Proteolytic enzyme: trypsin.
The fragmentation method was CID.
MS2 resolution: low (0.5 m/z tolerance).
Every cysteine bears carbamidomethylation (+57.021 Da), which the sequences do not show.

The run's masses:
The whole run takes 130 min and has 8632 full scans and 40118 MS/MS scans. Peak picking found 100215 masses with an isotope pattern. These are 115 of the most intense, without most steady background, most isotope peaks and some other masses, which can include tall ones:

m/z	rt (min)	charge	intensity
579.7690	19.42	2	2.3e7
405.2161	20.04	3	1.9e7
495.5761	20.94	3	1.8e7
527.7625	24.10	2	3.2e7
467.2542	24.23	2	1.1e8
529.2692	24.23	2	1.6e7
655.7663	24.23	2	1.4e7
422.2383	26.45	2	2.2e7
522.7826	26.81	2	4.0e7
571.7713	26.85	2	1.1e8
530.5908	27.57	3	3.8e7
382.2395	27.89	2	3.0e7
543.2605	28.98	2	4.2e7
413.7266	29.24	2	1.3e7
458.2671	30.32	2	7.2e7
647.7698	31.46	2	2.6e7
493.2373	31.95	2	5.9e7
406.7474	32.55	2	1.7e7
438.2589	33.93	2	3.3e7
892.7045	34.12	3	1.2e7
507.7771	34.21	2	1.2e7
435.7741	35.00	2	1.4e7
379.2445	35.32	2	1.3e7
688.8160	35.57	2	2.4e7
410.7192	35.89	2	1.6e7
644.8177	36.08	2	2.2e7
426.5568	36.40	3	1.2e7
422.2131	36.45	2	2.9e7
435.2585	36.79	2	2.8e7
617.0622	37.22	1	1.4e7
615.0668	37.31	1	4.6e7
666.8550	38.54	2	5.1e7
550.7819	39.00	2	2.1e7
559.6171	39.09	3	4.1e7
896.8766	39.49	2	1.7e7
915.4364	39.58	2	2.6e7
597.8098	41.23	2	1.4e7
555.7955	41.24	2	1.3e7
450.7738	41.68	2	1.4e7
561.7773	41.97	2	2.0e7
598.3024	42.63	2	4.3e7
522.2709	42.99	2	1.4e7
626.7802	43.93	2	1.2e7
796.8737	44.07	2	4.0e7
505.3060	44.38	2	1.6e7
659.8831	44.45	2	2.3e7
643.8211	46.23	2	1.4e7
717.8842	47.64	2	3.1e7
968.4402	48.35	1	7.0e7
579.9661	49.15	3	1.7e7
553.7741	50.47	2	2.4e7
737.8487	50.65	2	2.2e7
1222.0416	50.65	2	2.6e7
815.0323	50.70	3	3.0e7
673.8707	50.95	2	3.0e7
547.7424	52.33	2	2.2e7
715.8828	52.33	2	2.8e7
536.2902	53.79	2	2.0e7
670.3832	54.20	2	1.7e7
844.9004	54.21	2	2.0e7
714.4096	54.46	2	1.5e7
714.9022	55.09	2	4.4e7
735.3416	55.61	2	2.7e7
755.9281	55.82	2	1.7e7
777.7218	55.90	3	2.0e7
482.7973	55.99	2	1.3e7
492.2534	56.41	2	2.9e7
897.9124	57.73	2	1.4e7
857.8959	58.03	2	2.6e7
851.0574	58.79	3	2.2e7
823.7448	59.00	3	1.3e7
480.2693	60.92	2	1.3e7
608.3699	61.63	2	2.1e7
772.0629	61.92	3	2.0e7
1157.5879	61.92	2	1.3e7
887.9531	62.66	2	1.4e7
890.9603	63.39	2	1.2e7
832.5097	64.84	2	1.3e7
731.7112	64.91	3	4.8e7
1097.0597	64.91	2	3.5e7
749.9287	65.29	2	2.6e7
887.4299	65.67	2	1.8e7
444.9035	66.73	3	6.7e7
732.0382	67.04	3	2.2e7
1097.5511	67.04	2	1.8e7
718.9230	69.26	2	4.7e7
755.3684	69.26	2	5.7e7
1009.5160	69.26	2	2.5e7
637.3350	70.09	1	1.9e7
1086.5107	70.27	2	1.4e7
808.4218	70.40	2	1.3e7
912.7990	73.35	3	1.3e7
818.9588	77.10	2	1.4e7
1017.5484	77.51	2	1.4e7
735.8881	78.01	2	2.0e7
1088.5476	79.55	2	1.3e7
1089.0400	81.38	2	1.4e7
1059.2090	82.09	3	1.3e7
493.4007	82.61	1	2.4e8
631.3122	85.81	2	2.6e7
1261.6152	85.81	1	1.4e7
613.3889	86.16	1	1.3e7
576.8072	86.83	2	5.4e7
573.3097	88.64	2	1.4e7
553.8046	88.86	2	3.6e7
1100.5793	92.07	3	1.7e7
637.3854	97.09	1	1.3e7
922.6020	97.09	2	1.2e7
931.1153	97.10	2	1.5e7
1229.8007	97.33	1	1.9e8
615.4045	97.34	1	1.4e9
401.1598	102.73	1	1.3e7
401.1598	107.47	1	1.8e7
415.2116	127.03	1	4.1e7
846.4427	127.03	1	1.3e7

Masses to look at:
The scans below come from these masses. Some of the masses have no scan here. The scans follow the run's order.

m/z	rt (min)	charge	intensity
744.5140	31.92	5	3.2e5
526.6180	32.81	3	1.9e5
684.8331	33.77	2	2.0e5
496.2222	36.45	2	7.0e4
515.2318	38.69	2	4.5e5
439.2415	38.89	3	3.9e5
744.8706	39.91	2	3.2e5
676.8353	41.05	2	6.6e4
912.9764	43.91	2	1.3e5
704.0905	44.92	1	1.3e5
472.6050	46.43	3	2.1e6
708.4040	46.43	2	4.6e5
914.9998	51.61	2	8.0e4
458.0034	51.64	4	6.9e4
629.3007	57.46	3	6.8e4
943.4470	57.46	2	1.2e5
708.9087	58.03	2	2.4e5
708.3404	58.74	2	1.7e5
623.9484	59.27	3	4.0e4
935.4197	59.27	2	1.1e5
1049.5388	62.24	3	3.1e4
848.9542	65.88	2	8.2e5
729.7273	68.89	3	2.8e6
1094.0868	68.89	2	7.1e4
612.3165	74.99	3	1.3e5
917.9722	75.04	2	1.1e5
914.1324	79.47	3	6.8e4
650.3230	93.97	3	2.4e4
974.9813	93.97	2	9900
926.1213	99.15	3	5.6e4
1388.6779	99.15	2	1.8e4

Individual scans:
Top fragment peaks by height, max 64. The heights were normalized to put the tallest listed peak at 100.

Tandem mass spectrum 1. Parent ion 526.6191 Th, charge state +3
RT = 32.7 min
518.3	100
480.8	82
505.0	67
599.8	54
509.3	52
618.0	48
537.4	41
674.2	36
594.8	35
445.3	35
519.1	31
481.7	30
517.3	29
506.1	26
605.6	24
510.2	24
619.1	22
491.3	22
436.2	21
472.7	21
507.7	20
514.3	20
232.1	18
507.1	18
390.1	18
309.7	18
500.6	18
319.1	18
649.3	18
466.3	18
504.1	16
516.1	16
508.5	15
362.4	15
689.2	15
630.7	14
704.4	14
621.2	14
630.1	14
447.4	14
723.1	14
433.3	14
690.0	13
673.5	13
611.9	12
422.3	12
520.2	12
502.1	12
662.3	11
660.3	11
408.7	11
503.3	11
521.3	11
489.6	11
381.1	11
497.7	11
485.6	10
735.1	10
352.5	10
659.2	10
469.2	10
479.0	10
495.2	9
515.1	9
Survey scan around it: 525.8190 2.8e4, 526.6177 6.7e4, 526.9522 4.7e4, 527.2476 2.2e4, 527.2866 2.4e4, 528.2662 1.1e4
Peptide call: AVAHQPVSVAIDASGR
Posterior probability: 0.99
Fragment annotation: y2 (232.1), y3 (319.1), y4 (390.1), b9++ (445.3), b10++ (480.8), y5 (505.0), y5 isotope (506.1), b11++ (537.4), b12++ (594.8), y6 (618.0), y6 isotope (619.1), b14++ (674.2), y7 (689.2), y14++ (704.4)

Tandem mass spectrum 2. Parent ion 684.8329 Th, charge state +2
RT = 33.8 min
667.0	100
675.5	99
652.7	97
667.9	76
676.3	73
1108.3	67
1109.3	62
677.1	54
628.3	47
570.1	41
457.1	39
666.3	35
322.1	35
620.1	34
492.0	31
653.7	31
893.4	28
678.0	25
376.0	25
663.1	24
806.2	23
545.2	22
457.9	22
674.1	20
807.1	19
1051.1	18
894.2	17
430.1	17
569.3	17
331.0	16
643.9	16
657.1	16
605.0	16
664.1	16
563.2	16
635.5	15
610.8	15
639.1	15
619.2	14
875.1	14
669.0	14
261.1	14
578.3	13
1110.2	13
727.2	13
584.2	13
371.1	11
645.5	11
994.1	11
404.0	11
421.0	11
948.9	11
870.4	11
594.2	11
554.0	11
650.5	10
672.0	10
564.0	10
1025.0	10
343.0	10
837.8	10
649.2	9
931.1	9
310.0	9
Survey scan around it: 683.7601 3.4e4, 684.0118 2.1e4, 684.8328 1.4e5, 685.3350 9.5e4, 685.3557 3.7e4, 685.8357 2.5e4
Peptide call: LM(+15.99)GGTSEGGAAVFR
Posterior probability: 0.99
Fragment annotation: b2 (261.1), y2 (322.1), y3-NH3 or y8++ (404.0), y3 (421.0), y4 (492.0), y5-H2O or b6-H2O (545.2), y5 (563.2), y6 (620.1), y13++ (628.3), b7-H2O (674.1), prec-H2O++ (675.5), y7 (677.1), y7 isotope (678.0), y8 or b9 (806.2), y9 (893.4), y9 isotope (894.2), y12 (1108.3)

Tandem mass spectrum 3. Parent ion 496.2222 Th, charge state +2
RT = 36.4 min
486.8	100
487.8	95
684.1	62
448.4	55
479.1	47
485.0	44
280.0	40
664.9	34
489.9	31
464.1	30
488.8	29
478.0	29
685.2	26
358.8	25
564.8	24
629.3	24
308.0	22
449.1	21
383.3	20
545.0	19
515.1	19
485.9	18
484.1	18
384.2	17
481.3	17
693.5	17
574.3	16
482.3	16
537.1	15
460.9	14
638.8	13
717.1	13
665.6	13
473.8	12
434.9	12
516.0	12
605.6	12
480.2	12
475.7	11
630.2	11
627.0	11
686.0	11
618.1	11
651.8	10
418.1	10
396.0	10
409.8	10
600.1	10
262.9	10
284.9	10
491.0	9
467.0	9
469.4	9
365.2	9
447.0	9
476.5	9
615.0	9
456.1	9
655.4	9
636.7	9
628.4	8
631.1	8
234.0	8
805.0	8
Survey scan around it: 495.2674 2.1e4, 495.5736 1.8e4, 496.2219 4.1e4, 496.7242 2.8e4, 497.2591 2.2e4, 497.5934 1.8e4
Peptide call: unidentified

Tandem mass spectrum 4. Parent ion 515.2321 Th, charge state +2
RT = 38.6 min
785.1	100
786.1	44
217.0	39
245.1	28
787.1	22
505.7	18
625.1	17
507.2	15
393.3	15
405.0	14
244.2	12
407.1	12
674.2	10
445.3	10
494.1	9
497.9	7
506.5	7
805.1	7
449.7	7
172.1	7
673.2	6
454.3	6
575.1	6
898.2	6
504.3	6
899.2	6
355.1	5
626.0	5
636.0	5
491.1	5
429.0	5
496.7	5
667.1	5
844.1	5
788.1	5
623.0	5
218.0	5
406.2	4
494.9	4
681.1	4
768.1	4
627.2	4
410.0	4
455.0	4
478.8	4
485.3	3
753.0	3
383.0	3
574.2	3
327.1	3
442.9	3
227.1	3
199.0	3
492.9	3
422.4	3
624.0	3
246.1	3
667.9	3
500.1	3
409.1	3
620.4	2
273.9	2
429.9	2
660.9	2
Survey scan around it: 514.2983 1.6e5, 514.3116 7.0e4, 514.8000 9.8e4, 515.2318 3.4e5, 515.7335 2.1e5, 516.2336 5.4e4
Peptide call: MICMSYPK
Posterior probability: 0.99
Fragment annotation: a2 (217.0), y2 (244.2), b2 (245.1), y6++ (393.3), b3 (405.0), b3 isotope (406.2), y3 (407.1), y4 (494.1), b5 (623.0), y5 (625.1), y5 isotope (626.0), y6 (785.1), y7 (898.2)

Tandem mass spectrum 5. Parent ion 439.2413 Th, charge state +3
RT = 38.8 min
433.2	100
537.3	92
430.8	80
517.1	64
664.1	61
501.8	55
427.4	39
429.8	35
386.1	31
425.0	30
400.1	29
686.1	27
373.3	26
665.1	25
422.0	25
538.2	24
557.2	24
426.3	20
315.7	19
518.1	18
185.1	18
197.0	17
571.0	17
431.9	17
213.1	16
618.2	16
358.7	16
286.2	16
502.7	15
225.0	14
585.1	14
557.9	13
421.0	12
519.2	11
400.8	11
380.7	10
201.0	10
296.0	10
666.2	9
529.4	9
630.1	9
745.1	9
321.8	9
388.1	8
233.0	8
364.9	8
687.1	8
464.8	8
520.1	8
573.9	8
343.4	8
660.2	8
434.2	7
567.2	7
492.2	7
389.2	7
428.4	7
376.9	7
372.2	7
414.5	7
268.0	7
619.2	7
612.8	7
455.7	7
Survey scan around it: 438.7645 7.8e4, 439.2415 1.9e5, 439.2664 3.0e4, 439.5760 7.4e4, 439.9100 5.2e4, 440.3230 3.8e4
Peptide call: unassigned

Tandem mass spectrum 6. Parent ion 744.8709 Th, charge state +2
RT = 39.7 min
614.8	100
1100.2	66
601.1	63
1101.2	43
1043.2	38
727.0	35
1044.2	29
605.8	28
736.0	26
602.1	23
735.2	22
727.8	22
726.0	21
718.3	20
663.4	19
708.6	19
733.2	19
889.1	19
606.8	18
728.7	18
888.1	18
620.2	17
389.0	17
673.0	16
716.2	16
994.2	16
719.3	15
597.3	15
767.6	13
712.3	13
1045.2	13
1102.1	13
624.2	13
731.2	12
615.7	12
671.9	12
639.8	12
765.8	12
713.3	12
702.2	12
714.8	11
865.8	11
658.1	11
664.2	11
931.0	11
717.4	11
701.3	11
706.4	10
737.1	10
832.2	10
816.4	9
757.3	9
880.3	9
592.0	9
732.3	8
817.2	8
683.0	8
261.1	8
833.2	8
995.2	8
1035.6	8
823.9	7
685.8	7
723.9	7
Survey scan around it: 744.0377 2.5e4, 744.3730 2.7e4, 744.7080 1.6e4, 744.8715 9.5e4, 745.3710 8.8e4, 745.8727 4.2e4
Peptide call: FLQGPETDPETVR
Posterior probability: 0.95
Fragment annotation: b2 (261.1), b3 (389.0), y5 (601.1), y5 isotope (602.1), y11++ (614.8), y6 (716.2), y7 (817.2), b8 (888.1), y9 (1043.2), y9 isotope (1044.2), y10 (1100.2), y10 isotope (1101.2)

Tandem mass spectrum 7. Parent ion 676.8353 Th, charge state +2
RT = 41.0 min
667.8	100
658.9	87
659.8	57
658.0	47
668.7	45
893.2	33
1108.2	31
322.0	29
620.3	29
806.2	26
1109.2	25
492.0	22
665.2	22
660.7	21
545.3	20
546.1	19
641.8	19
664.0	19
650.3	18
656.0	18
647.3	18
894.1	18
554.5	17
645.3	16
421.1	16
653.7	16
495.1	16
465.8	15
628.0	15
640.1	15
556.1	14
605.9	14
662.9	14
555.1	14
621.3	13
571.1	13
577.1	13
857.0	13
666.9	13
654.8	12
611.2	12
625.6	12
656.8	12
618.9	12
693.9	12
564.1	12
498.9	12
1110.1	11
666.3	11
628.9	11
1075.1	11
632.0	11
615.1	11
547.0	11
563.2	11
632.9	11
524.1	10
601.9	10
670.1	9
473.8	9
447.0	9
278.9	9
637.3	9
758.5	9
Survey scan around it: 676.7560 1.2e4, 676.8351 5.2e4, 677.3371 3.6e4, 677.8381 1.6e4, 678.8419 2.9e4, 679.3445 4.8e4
Relative to scan 2, this peptide measures about 16.00 Da lighter. Shared peaks include scan 2's y2, y3, y4, y5, y9 and y12.
Peptide call: LMGGTSEGGAAVFR
Posterior probability: 0.99
Fragment annotation: y2 (322.0), y3 (421.1), y4 (492.0), y5 (563.2), y6 or y13++ (620.3), b7-H2O (658.0), prec-H2O++ (667.8), y8 (806.2), y9 (893.2), y9 isotope (894.1), y12 (1108.2), y12 isotope (1109.2)

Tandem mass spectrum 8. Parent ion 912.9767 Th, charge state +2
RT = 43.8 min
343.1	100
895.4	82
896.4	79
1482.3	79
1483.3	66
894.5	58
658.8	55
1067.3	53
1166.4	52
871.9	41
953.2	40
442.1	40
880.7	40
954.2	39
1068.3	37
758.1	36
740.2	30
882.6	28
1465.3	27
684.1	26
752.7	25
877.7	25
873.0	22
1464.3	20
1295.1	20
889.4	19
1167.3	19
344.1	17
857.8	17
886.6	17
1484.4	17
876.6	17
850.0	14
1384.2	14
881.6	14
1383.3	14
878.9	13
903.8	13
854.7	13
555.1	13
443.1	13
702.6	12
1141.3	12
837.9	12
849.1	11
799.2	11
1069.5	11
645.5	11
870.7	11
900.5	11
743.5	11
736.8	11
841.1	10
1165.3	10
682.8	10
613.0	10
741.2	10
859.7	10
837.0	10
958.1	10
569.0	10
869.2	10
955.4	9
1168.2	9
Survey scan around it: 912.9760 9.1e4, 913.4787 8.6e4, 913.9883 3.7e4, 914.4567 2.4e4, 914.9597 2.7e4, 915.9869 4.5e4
Peptide call: EAASATQVNPTAEIVPAR
Posterior probability: 0.90
Fragment annotation: y3 (343.1), y4 (442.1), y4 isotope (443.1), y5 (555.1), y6 (684.1), b8-H2O (740.2), b8 (758.1), prec-H2O++ (903.8), y9 (953.2), y10 (1067.3), y10 isotope (1068.3), b12 (1141.3), y11 (1166.4), y11 isotope (1167.3), b14 (1383.3), b14 isotope (1384.2)

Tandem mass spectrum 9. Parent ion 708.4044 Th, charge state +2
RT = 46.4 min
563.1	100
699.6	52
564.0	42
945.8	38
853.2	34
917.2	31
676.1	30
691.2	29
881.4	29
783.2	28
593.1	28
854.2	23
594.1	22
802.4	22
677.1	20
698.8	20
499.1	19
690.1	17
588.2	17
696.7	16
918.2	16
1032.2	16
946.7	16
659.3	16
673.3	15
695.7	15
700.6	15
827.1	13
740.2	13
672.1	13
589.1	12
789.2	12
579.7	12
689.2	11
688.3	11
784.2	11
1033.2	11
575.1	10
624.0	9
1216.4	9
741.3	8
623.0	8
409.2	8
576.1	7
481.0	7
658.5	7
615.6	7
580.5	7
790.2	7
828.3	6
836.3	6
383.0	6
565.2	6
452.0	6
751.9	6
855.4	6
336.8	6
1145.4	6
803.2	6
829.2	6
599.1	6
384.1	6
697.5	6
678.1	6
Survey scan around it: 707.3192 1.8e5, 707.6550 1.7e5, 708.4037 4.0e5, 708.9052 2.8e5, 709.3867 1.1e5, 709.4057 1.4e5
Peptide call: KAALDQLLPYQR
Posterior probability: 0.99
Fragment annotation: b4 (384.1), b5-H2O (481.0), b5 (499.1), y4 (563.1), y4 isotope (564.0), a6 (599.1), y5 (676.1), prec-H2O++ (699.6), b7 (740.2), b7 isotope (741.3), y6 (789.2), y6 isotope (790.2), b8-NH3 (836.3), b8 (853.2), b8 isotope (854.2), y7 (917.2), y7 isotope (918.2), y9 (1145.4), y10 (1216.4)

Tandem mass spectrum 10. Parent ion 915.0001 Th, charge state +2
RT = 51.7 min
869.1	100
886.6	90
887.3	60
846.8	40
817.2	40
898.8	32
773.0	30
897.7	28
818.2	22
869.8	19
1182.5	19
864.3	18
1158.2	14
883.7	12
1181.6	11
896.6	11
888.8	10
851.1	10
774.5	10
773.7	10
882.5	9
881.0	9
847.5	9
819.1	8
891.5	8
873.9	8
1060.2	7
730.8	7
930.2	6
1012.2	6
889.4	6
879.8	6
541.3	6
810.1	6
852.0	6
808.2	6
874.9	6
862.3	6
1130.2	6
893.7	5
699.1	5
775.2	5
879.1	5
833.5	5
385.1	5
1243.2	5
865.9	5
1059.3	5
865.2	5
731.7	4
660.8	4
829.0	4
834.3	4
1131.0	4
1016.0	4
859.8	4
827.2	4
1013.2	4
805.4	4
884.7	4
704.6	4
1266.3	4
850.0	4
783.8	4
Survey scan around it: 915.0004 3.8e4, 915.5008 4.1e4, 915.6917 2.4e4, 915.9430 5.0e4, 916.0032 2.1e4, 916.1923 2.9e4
Peptide call: SAQDIALAELPPTHPIR
Posterior probability: 0.90
Fragment annotation: y7 (817.2), y7 isotope (818.2), b9-NH3 (882.5)

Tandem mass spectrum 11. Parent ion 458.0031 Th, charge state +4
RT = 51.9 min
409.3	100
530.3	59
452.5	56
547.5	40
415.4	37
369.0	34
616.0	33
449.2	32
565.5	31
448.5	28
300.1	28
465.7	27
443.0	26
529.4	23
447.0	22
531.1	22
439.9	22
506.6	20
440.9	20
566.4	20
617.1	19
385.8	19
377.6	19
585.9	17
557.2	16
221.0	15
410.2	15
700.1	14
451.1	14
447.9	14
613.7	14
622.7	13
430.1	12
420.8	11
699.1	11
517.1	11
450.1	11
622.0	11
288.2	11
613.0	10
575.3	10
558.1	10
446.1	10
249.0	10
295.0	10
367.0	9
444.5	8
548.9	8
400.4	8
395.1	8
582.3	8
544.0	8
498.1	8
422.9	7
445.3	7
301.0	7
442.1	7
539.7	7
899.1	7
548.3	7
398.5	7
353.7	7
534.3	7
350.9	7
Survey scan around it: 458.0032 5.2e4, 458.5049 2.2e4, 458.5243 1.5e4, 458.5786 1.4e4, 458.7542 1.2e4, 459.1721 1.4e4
Peptide call: SAQDIALAELPPTHPIR
Posterior probability: 0.65
Fragment annotation: y2 (288.2), b8++ (385.8), y11+++ (415.4), y8++ (465.7), y9++ (530.3), y10++ (565.5), y11++ (622.7)

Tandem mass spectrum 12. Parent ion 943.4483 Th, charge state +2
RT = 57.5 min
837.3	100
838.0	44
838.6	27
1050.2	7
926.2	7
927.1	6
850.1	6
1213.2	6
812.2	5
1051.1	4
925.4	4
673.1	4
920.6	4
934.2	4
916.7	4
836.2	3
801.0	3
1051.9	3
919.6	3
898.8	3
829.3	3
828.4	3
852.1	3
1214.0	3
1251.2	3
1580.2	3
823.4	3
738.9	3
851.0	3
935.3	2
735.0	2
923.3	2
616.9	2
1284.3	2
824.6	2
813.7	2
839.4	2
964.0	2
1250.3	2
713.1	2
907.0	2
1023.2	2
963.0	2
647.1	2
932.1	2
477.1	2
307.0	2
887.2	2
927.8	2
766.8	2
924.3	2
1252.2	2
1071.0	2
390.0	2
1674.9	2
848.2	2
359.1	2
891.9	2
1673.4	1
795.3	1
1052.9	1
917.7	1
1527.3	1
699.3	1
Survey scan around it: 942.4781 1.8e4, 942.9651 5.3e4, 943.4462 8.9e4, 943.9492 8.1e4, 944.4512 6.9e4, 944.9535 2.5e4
Peptide call: LVPEYAYSLDEEGICK
Posterior probability: 0.99
Fragment annotation: y4 (477.1), b6 (673.1), y6 (735.0), b7 (836.2), y14++ (837.3), y7 (850.1), y7 isotope (851.0), b8 (923.3), b8 isotope (924.3), prec-H2O++ (934.2), y9 (1050.2), y9 isotope (1051.1), y10 (1213.2), y10 isotope (1214.0), y11 (1284.3)

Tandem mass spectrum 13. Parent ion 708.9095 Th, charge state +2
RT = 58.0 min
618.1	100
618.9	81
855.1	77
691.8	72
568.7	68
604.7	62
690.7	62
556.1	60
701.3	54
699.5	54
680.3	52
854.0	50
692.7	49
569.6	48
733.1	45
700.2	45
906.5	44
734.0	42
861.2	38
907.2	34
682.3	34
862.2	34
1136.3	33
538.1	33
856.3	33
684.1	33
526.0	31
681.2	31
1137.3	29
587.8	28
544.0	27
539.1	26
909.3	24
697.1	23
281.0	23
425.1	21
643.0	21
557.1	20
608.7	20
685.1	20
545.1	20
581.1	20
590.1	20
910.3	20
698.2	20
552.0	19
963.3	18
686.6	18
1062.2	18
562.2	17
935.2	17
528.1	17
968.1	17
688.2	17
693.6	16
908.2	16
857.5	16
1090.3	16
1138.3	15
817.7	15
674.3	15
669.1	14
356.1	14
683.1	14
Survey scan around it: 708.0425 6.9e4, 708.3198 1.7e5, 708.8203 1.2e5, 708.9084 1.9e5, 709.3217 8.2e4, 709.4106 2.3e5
Peptide call: IEISIKPGAQVVY
Posterior probability: 0.99
Fragment annotation: y2 (281.0), b3 (356.1), b4-H2O (425.1), a5 (528.1), b5-H2O (538.1), b5 (556.1), b5 isotope (557.1), b11++ (568.7), y11++ (587.8), b6 (684.1), prec-H2O++ (699.5), y7 (733.1), y8 (861.2), b9 (909.3), b11 (1136.3), b11 isotope (1137.3)

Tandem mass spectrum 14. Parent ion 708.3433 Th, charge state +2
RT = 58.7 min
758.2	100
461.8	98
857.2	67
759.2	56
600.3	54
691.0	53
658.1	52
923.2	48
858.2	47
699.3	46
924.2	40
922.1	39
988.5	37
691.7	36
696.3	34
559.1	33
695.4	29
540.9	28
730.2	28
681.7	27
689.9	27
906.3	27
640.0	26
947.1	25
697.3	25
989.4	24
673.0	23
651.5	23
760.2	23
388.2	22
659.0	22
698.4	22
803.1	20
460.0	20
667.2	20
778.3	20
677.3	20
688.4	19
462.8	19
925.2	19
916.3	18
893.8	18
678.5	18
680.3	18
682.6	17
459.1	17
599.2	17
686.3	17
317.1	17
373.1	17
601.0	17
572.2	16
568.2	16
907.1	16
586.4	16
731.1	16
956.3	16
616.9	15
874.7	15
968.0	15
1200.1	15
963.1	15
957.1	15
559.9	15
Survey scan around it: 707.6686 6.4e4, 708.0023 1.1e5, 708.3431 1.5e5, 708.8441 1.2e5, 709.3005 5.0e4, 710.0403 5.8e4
Peptide call: DGN(+0.98)GDVVGELAAAAR
Posterior probability: 0.95
Fragment annotation: y3 (317.1), y4 (388.2), y5 (459.1), b5 (460.0), b6-H2O (540.9), b6 (559.1), b6 isotope (559.9), y6 (572.2), b7-H2O (640.0), b7 (658.1), b7 isotope (659.0), prec-H2O++ (699.3), y8 (758.2), y8 isotope (759.2), y9 (857.2), y9 isotope (858.2), y10 (956.3)

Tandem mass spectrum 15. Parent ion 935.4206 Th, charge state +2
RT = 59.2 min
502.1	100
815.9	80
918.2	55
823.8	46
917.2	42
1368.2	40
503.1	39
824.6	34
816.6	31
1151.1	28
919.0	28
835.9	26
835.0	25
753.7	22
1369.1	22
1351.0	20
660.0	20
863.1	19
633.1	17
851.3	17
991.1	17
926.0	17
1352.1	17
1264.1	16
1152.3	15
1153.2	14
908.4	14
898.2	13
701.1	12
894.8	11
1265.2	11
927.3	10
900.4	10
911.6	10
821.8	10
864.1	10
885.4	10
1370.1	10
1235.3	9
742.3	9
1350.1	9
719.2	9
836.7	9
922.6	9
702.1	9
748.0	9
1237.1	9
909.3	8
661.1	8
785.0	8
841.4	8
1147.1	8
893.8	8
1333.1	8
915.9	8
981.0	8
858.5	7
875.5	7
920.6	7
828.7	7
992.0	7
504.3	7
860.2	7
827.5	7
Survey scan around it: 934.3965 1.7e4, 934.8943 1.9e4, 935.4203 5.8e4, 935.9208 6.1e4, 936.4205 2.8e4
Peptide call: SIYNQLCQDDMPMVR
Posterior probability: 0.99
Fragment annotation: y4 (502.1), y4 isotope (503.1), y5 (633.1), b6-H2O (701.1), b6 (719.2), y6 (748.0), y12++ (753.7), y7 (863.1), y7 isotope (864.1), prec-H2O++ (926.0), y8 (991.1), y8 isotope (992.0), y9 (1151.1), y9 isotope (1152.3), b10 (1237.1), y10 (1264.1), y10 isotope (1265.2), b11 (1368.2), b11 isotope (1369.1)

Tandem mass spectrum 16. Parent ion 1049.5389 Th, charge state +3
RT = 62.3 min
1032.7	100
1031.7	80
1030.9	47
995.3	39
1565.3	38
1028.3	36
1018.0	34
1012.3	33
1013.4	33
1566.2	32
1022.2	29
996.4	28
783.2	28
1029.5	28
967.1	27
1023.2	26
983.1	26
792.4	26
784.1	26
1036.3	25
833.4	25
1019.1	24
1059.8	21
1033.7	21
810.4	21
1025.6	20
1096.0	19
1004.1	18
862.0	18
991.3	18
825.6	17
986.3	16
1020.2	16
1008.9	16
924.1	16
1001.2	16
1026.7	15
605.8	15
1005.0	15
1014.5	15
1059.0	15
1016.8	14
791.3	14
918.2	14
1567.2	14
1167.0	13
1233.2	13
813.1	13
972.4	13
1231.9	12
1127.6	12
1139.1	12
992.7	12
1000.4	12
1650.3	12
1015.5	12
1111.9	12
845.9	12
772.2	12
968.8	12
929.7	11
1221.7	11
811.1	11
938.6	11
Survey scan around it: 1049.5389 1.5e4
Peptide call: NVEDLIMNVGAGGGGAAPVAAAPAGAAAPAAEEKK selected as M+1
Posterior probability: 0.90
Fragment annotation: y13++ (605.8), y18++ (810.4), y19++ (845.9), b19++ (862.0), b21-H2O++ (924.1), y22++ (938.6), y23++ (967.1), b22++ (968.8), y24++ (995.3), y11-NH3 (1025.6), y11-NH3 isotope (1026.7), b9 (1028.3), y25++ (1030.9), y26++ (1059.8), y29++ (1231.9)

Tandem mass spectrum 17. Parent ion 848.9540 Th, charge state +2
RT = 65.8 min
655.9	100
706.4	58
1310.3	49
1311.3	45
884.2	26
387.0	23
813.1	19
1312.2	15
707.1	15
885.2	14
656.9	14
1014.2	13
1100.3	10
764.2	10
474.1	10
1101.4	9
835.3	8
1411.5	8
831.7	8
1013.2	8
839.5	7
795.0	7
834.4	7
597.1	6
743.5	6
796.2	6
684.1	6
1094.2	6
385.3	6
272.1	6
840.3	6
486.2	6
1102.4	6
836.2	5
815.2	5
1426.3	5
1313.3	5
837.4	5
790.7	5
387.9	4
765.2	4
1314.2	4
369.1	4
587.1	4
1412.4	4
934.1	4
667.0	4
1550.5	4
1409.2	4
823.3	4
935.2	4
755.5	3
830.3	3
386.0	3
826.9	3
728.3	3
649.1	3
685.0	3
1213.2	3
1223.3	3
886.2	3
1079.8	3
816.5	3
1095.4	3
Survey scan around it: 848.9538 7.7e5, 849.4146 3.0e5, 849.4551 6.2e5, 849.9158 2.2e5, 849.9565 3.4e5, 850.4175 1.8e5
Peptide call: DAVTPLSEPEAIDLVK
Posterior probability: 0.99
Fragment annotation: b4-H2O (369.1), b4 (387.0), b4 isotope (387.9), y4 (474.1), y5 (587.1), b6 (597.1), y12++ (655.9), b7 (684.1), b7 isotope (685.0), y13++ (706.4), b8 (813.1), y8 (884.2), y8 isotope (885.2), y9 (1013.2), y10 (1100.3), b12 (1223.3), y12 (1310.3), y12 isotope (1311.3), y13 (1411.5), y13 isotope (1412.4), b15 (1550.5)

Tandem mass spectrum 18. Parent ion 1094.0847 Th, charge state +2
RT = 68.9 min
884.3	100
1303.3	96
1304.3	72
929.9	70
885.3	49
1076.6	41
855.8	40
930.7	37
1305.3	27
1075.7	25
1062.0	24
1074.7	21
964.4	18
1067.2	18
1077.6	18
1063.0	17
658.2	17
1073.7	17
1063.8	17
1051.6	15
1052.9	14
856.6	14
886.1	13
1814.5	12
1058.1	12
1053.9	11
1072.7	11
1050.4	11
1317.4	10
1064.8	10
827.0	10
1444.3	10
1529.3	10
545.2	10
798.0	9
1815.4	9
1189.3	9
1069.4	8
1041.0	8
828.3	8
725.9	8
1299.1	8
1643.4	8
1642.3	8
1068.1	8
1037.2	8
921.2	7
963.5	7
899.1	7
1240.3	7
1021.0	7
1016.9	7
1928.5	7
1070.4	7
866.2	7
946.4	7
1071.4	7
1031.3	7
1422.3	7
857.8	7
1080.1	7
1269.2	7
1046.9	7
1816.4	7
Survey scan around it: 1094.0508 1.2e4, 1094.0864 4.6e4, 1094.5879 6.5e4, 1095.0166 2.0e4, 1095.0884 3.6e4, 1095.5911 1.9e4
Peptide call: FITDVGATINRDPEIGDLLK
Posterior probability: 0.90
Fragment annotation: y5 (545.2), y6 (658.2), y16++ (855.8), y8-H2O (866.2), y8 (884.3), y8 isotope (885.3), b18++ or y18++ (964.4), b12 (1303.3), b12 isotope (1304.3), b14 (1529.3), b17 (1814.5), b17 isotope (1815.4)

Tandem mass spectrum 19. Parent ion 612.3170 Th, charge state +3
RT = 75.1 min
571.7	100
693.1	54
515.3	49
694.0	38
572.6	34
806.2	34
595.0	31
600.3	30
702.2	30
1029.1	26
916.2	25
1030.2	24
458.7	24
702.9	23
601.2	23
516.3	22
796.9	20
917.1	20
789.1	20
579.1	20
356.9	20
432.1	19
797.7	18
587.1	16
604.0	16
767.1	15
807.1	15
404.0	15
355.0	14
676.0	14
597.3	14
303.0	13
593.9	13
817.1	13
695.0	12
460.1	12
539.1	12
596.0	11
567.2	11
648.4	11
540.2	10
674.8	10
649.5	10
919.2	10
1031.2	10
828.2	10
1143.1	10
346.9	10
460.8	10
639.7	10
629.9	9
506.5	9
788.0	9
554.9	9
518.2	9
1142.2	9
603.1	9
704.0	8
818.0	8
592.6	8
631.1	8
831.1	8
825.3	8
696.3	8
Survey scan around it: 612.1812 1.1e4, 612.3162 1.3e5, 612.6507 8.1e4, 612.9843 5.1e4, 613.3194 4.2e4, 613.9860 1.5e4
Peptide call: IEGPAAYDVLINFEQR
Posterior probability: 0.99
Fragment annotation: y2 (303.0), y3 (432.1), b9++ (458.7), b10++ (515.3), b6 (539.1), y9++ (567.2), b11++ (571.7), y4 (579.1), y5 (693.1), b7 or b13++ (702.2), y14++ (796.9), y6 (806.2), y6 isotope (807.1), b8 (817.1), b8 isotope (818.0), b9 (916.2), y7 (919.2)

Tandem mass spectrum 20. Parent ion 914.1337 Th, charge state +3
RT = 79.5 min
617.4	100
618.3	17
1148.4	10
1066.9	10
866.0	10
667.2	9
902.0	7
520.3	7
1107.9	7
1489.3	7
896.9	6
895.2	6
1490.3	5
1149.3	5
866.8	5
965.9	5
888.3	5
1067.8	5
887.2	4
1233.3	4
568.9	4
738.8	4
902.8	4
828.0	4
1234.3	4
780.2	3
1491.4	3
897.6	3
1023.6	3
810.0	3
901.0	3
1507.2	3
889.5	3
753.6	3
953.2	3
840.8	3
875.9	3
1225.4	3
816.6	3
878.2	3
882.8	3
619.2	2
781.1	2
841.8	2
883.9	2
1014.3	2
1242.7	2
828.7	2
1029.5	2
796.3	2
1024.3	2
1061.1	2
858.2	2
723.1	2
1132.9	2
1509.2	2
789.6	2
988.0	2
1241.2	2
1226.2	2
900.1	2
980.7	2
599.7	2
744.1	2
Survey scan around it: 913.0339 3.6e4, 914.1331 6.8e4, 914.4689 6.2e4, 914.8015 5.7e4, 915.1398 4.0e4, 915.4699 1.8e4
Peptide call: EEWYSDTVTAILVPPHIDSAEIVR
Posterior probability: 0.99
Fragment annotation: y11++ (617.4), y12++ (667.2), y13++ (723.1), b6 (810.0), y16++ (866.0), y18++ (965.9), y20++ (1066.9), y21++ (1148.4), y11 (1233.3), y11 isotope (1234.3)

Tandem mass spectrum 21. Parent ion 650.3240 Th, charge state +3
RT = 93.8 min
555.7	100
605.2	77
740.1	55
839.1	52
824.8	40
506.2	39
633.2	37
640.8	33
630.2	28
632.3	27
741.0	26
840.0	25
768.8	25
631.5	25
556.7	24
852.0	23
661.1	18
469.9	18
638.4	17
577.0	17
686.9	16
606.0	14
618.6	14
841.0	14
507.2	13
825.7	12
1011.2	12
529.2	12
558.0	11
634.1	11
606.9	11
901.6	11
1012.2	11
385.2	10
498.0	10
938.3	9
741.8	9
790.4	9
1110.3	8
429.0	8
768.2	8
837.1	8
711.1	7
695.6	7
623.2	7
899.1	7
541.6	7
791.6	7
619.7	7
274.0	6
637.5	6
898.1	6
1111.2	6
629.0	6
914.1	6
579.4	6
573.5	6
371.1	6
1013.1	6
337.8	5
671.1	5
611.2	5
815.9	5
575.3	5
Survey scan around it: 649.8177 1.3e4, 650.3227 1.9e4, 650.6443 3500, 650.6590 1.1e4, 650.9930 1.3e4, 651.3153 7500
Peptide call: DPESQVLELVVYDWEK
Posterior probability: 0.90
Fragment annotation: b7++ (385.2), b4 (429.0), b9++ (506.2), b10++ (555.7), y4 (577.0), b11++ (605.2), b12++ (686.9), y5 (740.1), y5 isotope (741.0), b14++ (837.1), y6 (839.1), y6 isotope (840.0), b8 (898.1), b15++ (901.6), y7 (938.3), b9 (1011.2), b10 (1110.3), b10 isotope (1111.2)

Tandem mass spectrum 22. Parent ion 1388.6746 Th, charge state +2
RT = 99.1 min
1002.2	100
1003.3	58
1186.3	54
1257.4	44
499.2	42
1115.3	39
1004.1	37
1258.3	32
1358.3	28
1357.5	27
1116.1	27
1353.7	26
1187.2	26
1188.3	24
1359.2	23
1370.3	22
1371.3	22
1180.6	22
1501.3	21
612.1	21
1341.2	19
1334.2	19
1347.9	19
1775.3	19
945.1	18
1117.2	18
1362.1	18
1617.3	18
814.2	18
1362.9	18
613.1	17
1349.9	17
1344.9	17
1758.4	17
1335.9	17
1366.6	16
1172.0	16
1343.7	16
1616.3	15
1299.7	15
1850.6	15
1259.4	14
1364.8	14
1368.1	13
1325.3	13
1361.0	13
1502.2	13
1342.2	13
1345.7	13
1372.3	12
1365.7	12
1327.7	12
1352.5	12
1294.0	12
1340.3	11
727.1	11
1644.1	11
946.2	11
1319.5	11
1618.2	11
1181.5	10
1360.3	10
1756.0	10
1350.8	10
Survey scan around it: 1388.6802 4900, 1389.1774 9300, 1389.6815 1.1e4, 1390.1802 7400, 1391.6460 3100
Peptide call: TDSIPVDAETMDMLAALGMSDLPGVVK
Posterior probability: 0.99
Fragment annotation: y5 (499.2), y6 (612.1), y7 (727.1), y8 (814.2), y9 (945.1), y9 isotope (946.2), y10 (1002.2), y10 isotope (1003.3), y11 (1115.3), y11 isotope (1116.1), y23++ (1180.6), y12 (1186.3), y12 isotope (1187.2), y13 (1257.4), y13 isotope (1258.3), y14-H2O (1352.5), y14 (1370.3), y14 isotope (1371.3)

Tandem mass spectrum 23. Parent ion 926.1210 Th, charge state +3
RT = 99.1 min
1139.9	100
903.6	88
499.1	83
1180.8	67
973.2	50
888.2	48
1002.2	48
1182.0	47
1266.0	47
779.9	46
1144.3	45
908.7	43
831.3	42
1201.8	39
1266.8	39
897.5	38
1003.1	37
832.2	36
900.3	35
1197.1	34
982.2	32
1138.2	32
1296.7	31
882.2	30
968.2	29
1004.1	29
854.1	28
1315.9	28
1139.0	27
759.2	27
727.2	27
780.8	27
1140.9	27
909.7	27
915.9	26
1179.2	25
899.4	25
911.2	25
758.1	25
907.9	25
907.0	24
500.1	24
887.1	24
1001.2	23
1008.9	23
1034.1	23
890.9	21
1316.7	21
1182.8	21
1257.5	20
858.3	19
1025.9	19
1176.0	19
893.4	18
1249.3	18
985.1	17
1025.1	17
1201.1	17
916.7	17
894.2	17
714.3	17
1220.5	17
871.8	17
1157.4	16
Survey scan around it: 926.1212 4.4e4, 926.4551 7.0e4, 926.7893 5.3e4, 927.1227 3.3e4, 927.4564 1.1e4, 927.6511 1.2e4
Peptide call: TDSIPVDAETMDMLAALGMSDLPGVVK
Posterior probability: 0.60
Fragment annotation: y5 (499.1), y5 isotope (500.1), b16++ (831.3), b17++ (888.2), b19-H2O++ (973.2), b19++ (982.2), y20++ (1025.1), b22++ (1139.9), b23-H2O++ (1179.2), y23++ (1180.8), b25++ (1266.0), b26++ (1315.9)

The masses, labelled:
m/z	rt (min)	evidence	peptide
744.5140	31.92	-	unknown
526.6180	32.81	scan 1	AVAHQPVSVAIDASGR
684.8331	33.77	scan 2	LM(+15.99)GGTSEGGAAVFR
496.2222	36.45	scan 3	unknown
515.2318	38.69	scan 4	MICMSYPK
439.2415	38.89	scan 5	unknown
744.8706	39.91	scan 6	FLQGPETDPETVR
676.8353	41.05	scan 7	LMGGTSEGGAAVFR
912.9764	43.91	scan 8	EAASATQVNPTAEIVPAR
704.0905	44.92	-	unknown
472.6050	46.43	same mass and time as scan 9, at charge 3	KAALDQLLPYQR
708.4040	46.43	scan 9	KAALDQLLPYQR
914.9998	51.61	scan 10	SAQDIALAELPPTHPIR
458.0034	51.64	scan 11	SAQDIALAELPPTHPIR (uncertain)
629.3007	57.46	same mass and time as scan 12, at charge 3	LVPEYAYSLDEEGICK
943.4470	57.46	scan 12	LVPEYAYSLDEEGICK
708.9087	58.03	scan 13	IEISIKPGAQVVY
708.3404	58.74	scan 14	DGN(+0.98)GDVVGELAAAAR
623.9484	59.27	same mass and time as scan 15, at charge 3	SIYNQLCQDDMPMVR
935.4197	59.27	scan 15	SIYNQLCQDDMPMVR
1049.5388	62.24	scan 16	NVEDLIMNVGAGGGGAAPVAAAPAGAAAPAAEEKK selected as M+1
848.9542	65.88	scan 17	DAVTPLSEPEAIDLVK
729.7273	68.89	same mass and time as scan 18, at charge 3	FITDVGATINRDPEIGDLLK
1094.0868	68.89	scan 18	FITDVGATINRDPEIGDLLK
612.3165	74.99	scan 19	IEGPAAYDVLINFEQR
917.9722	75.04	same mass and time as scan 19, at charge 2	IEGPAAYDVLINFEQR
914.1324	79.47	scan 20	EEWYSDTVTAILVPPHIDSAEIVR
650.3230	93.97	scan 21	DPESQVLELVVYDWEK
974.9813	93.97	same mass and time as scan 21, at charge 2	DPESQVLELVVYDWEK
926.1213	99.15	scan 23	TDSIPVDAETMDMLAALGMSDLPGVVK (uncertain)
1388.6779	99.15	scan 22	TDSIPVDAETMDMLAALGMSDLPGVVK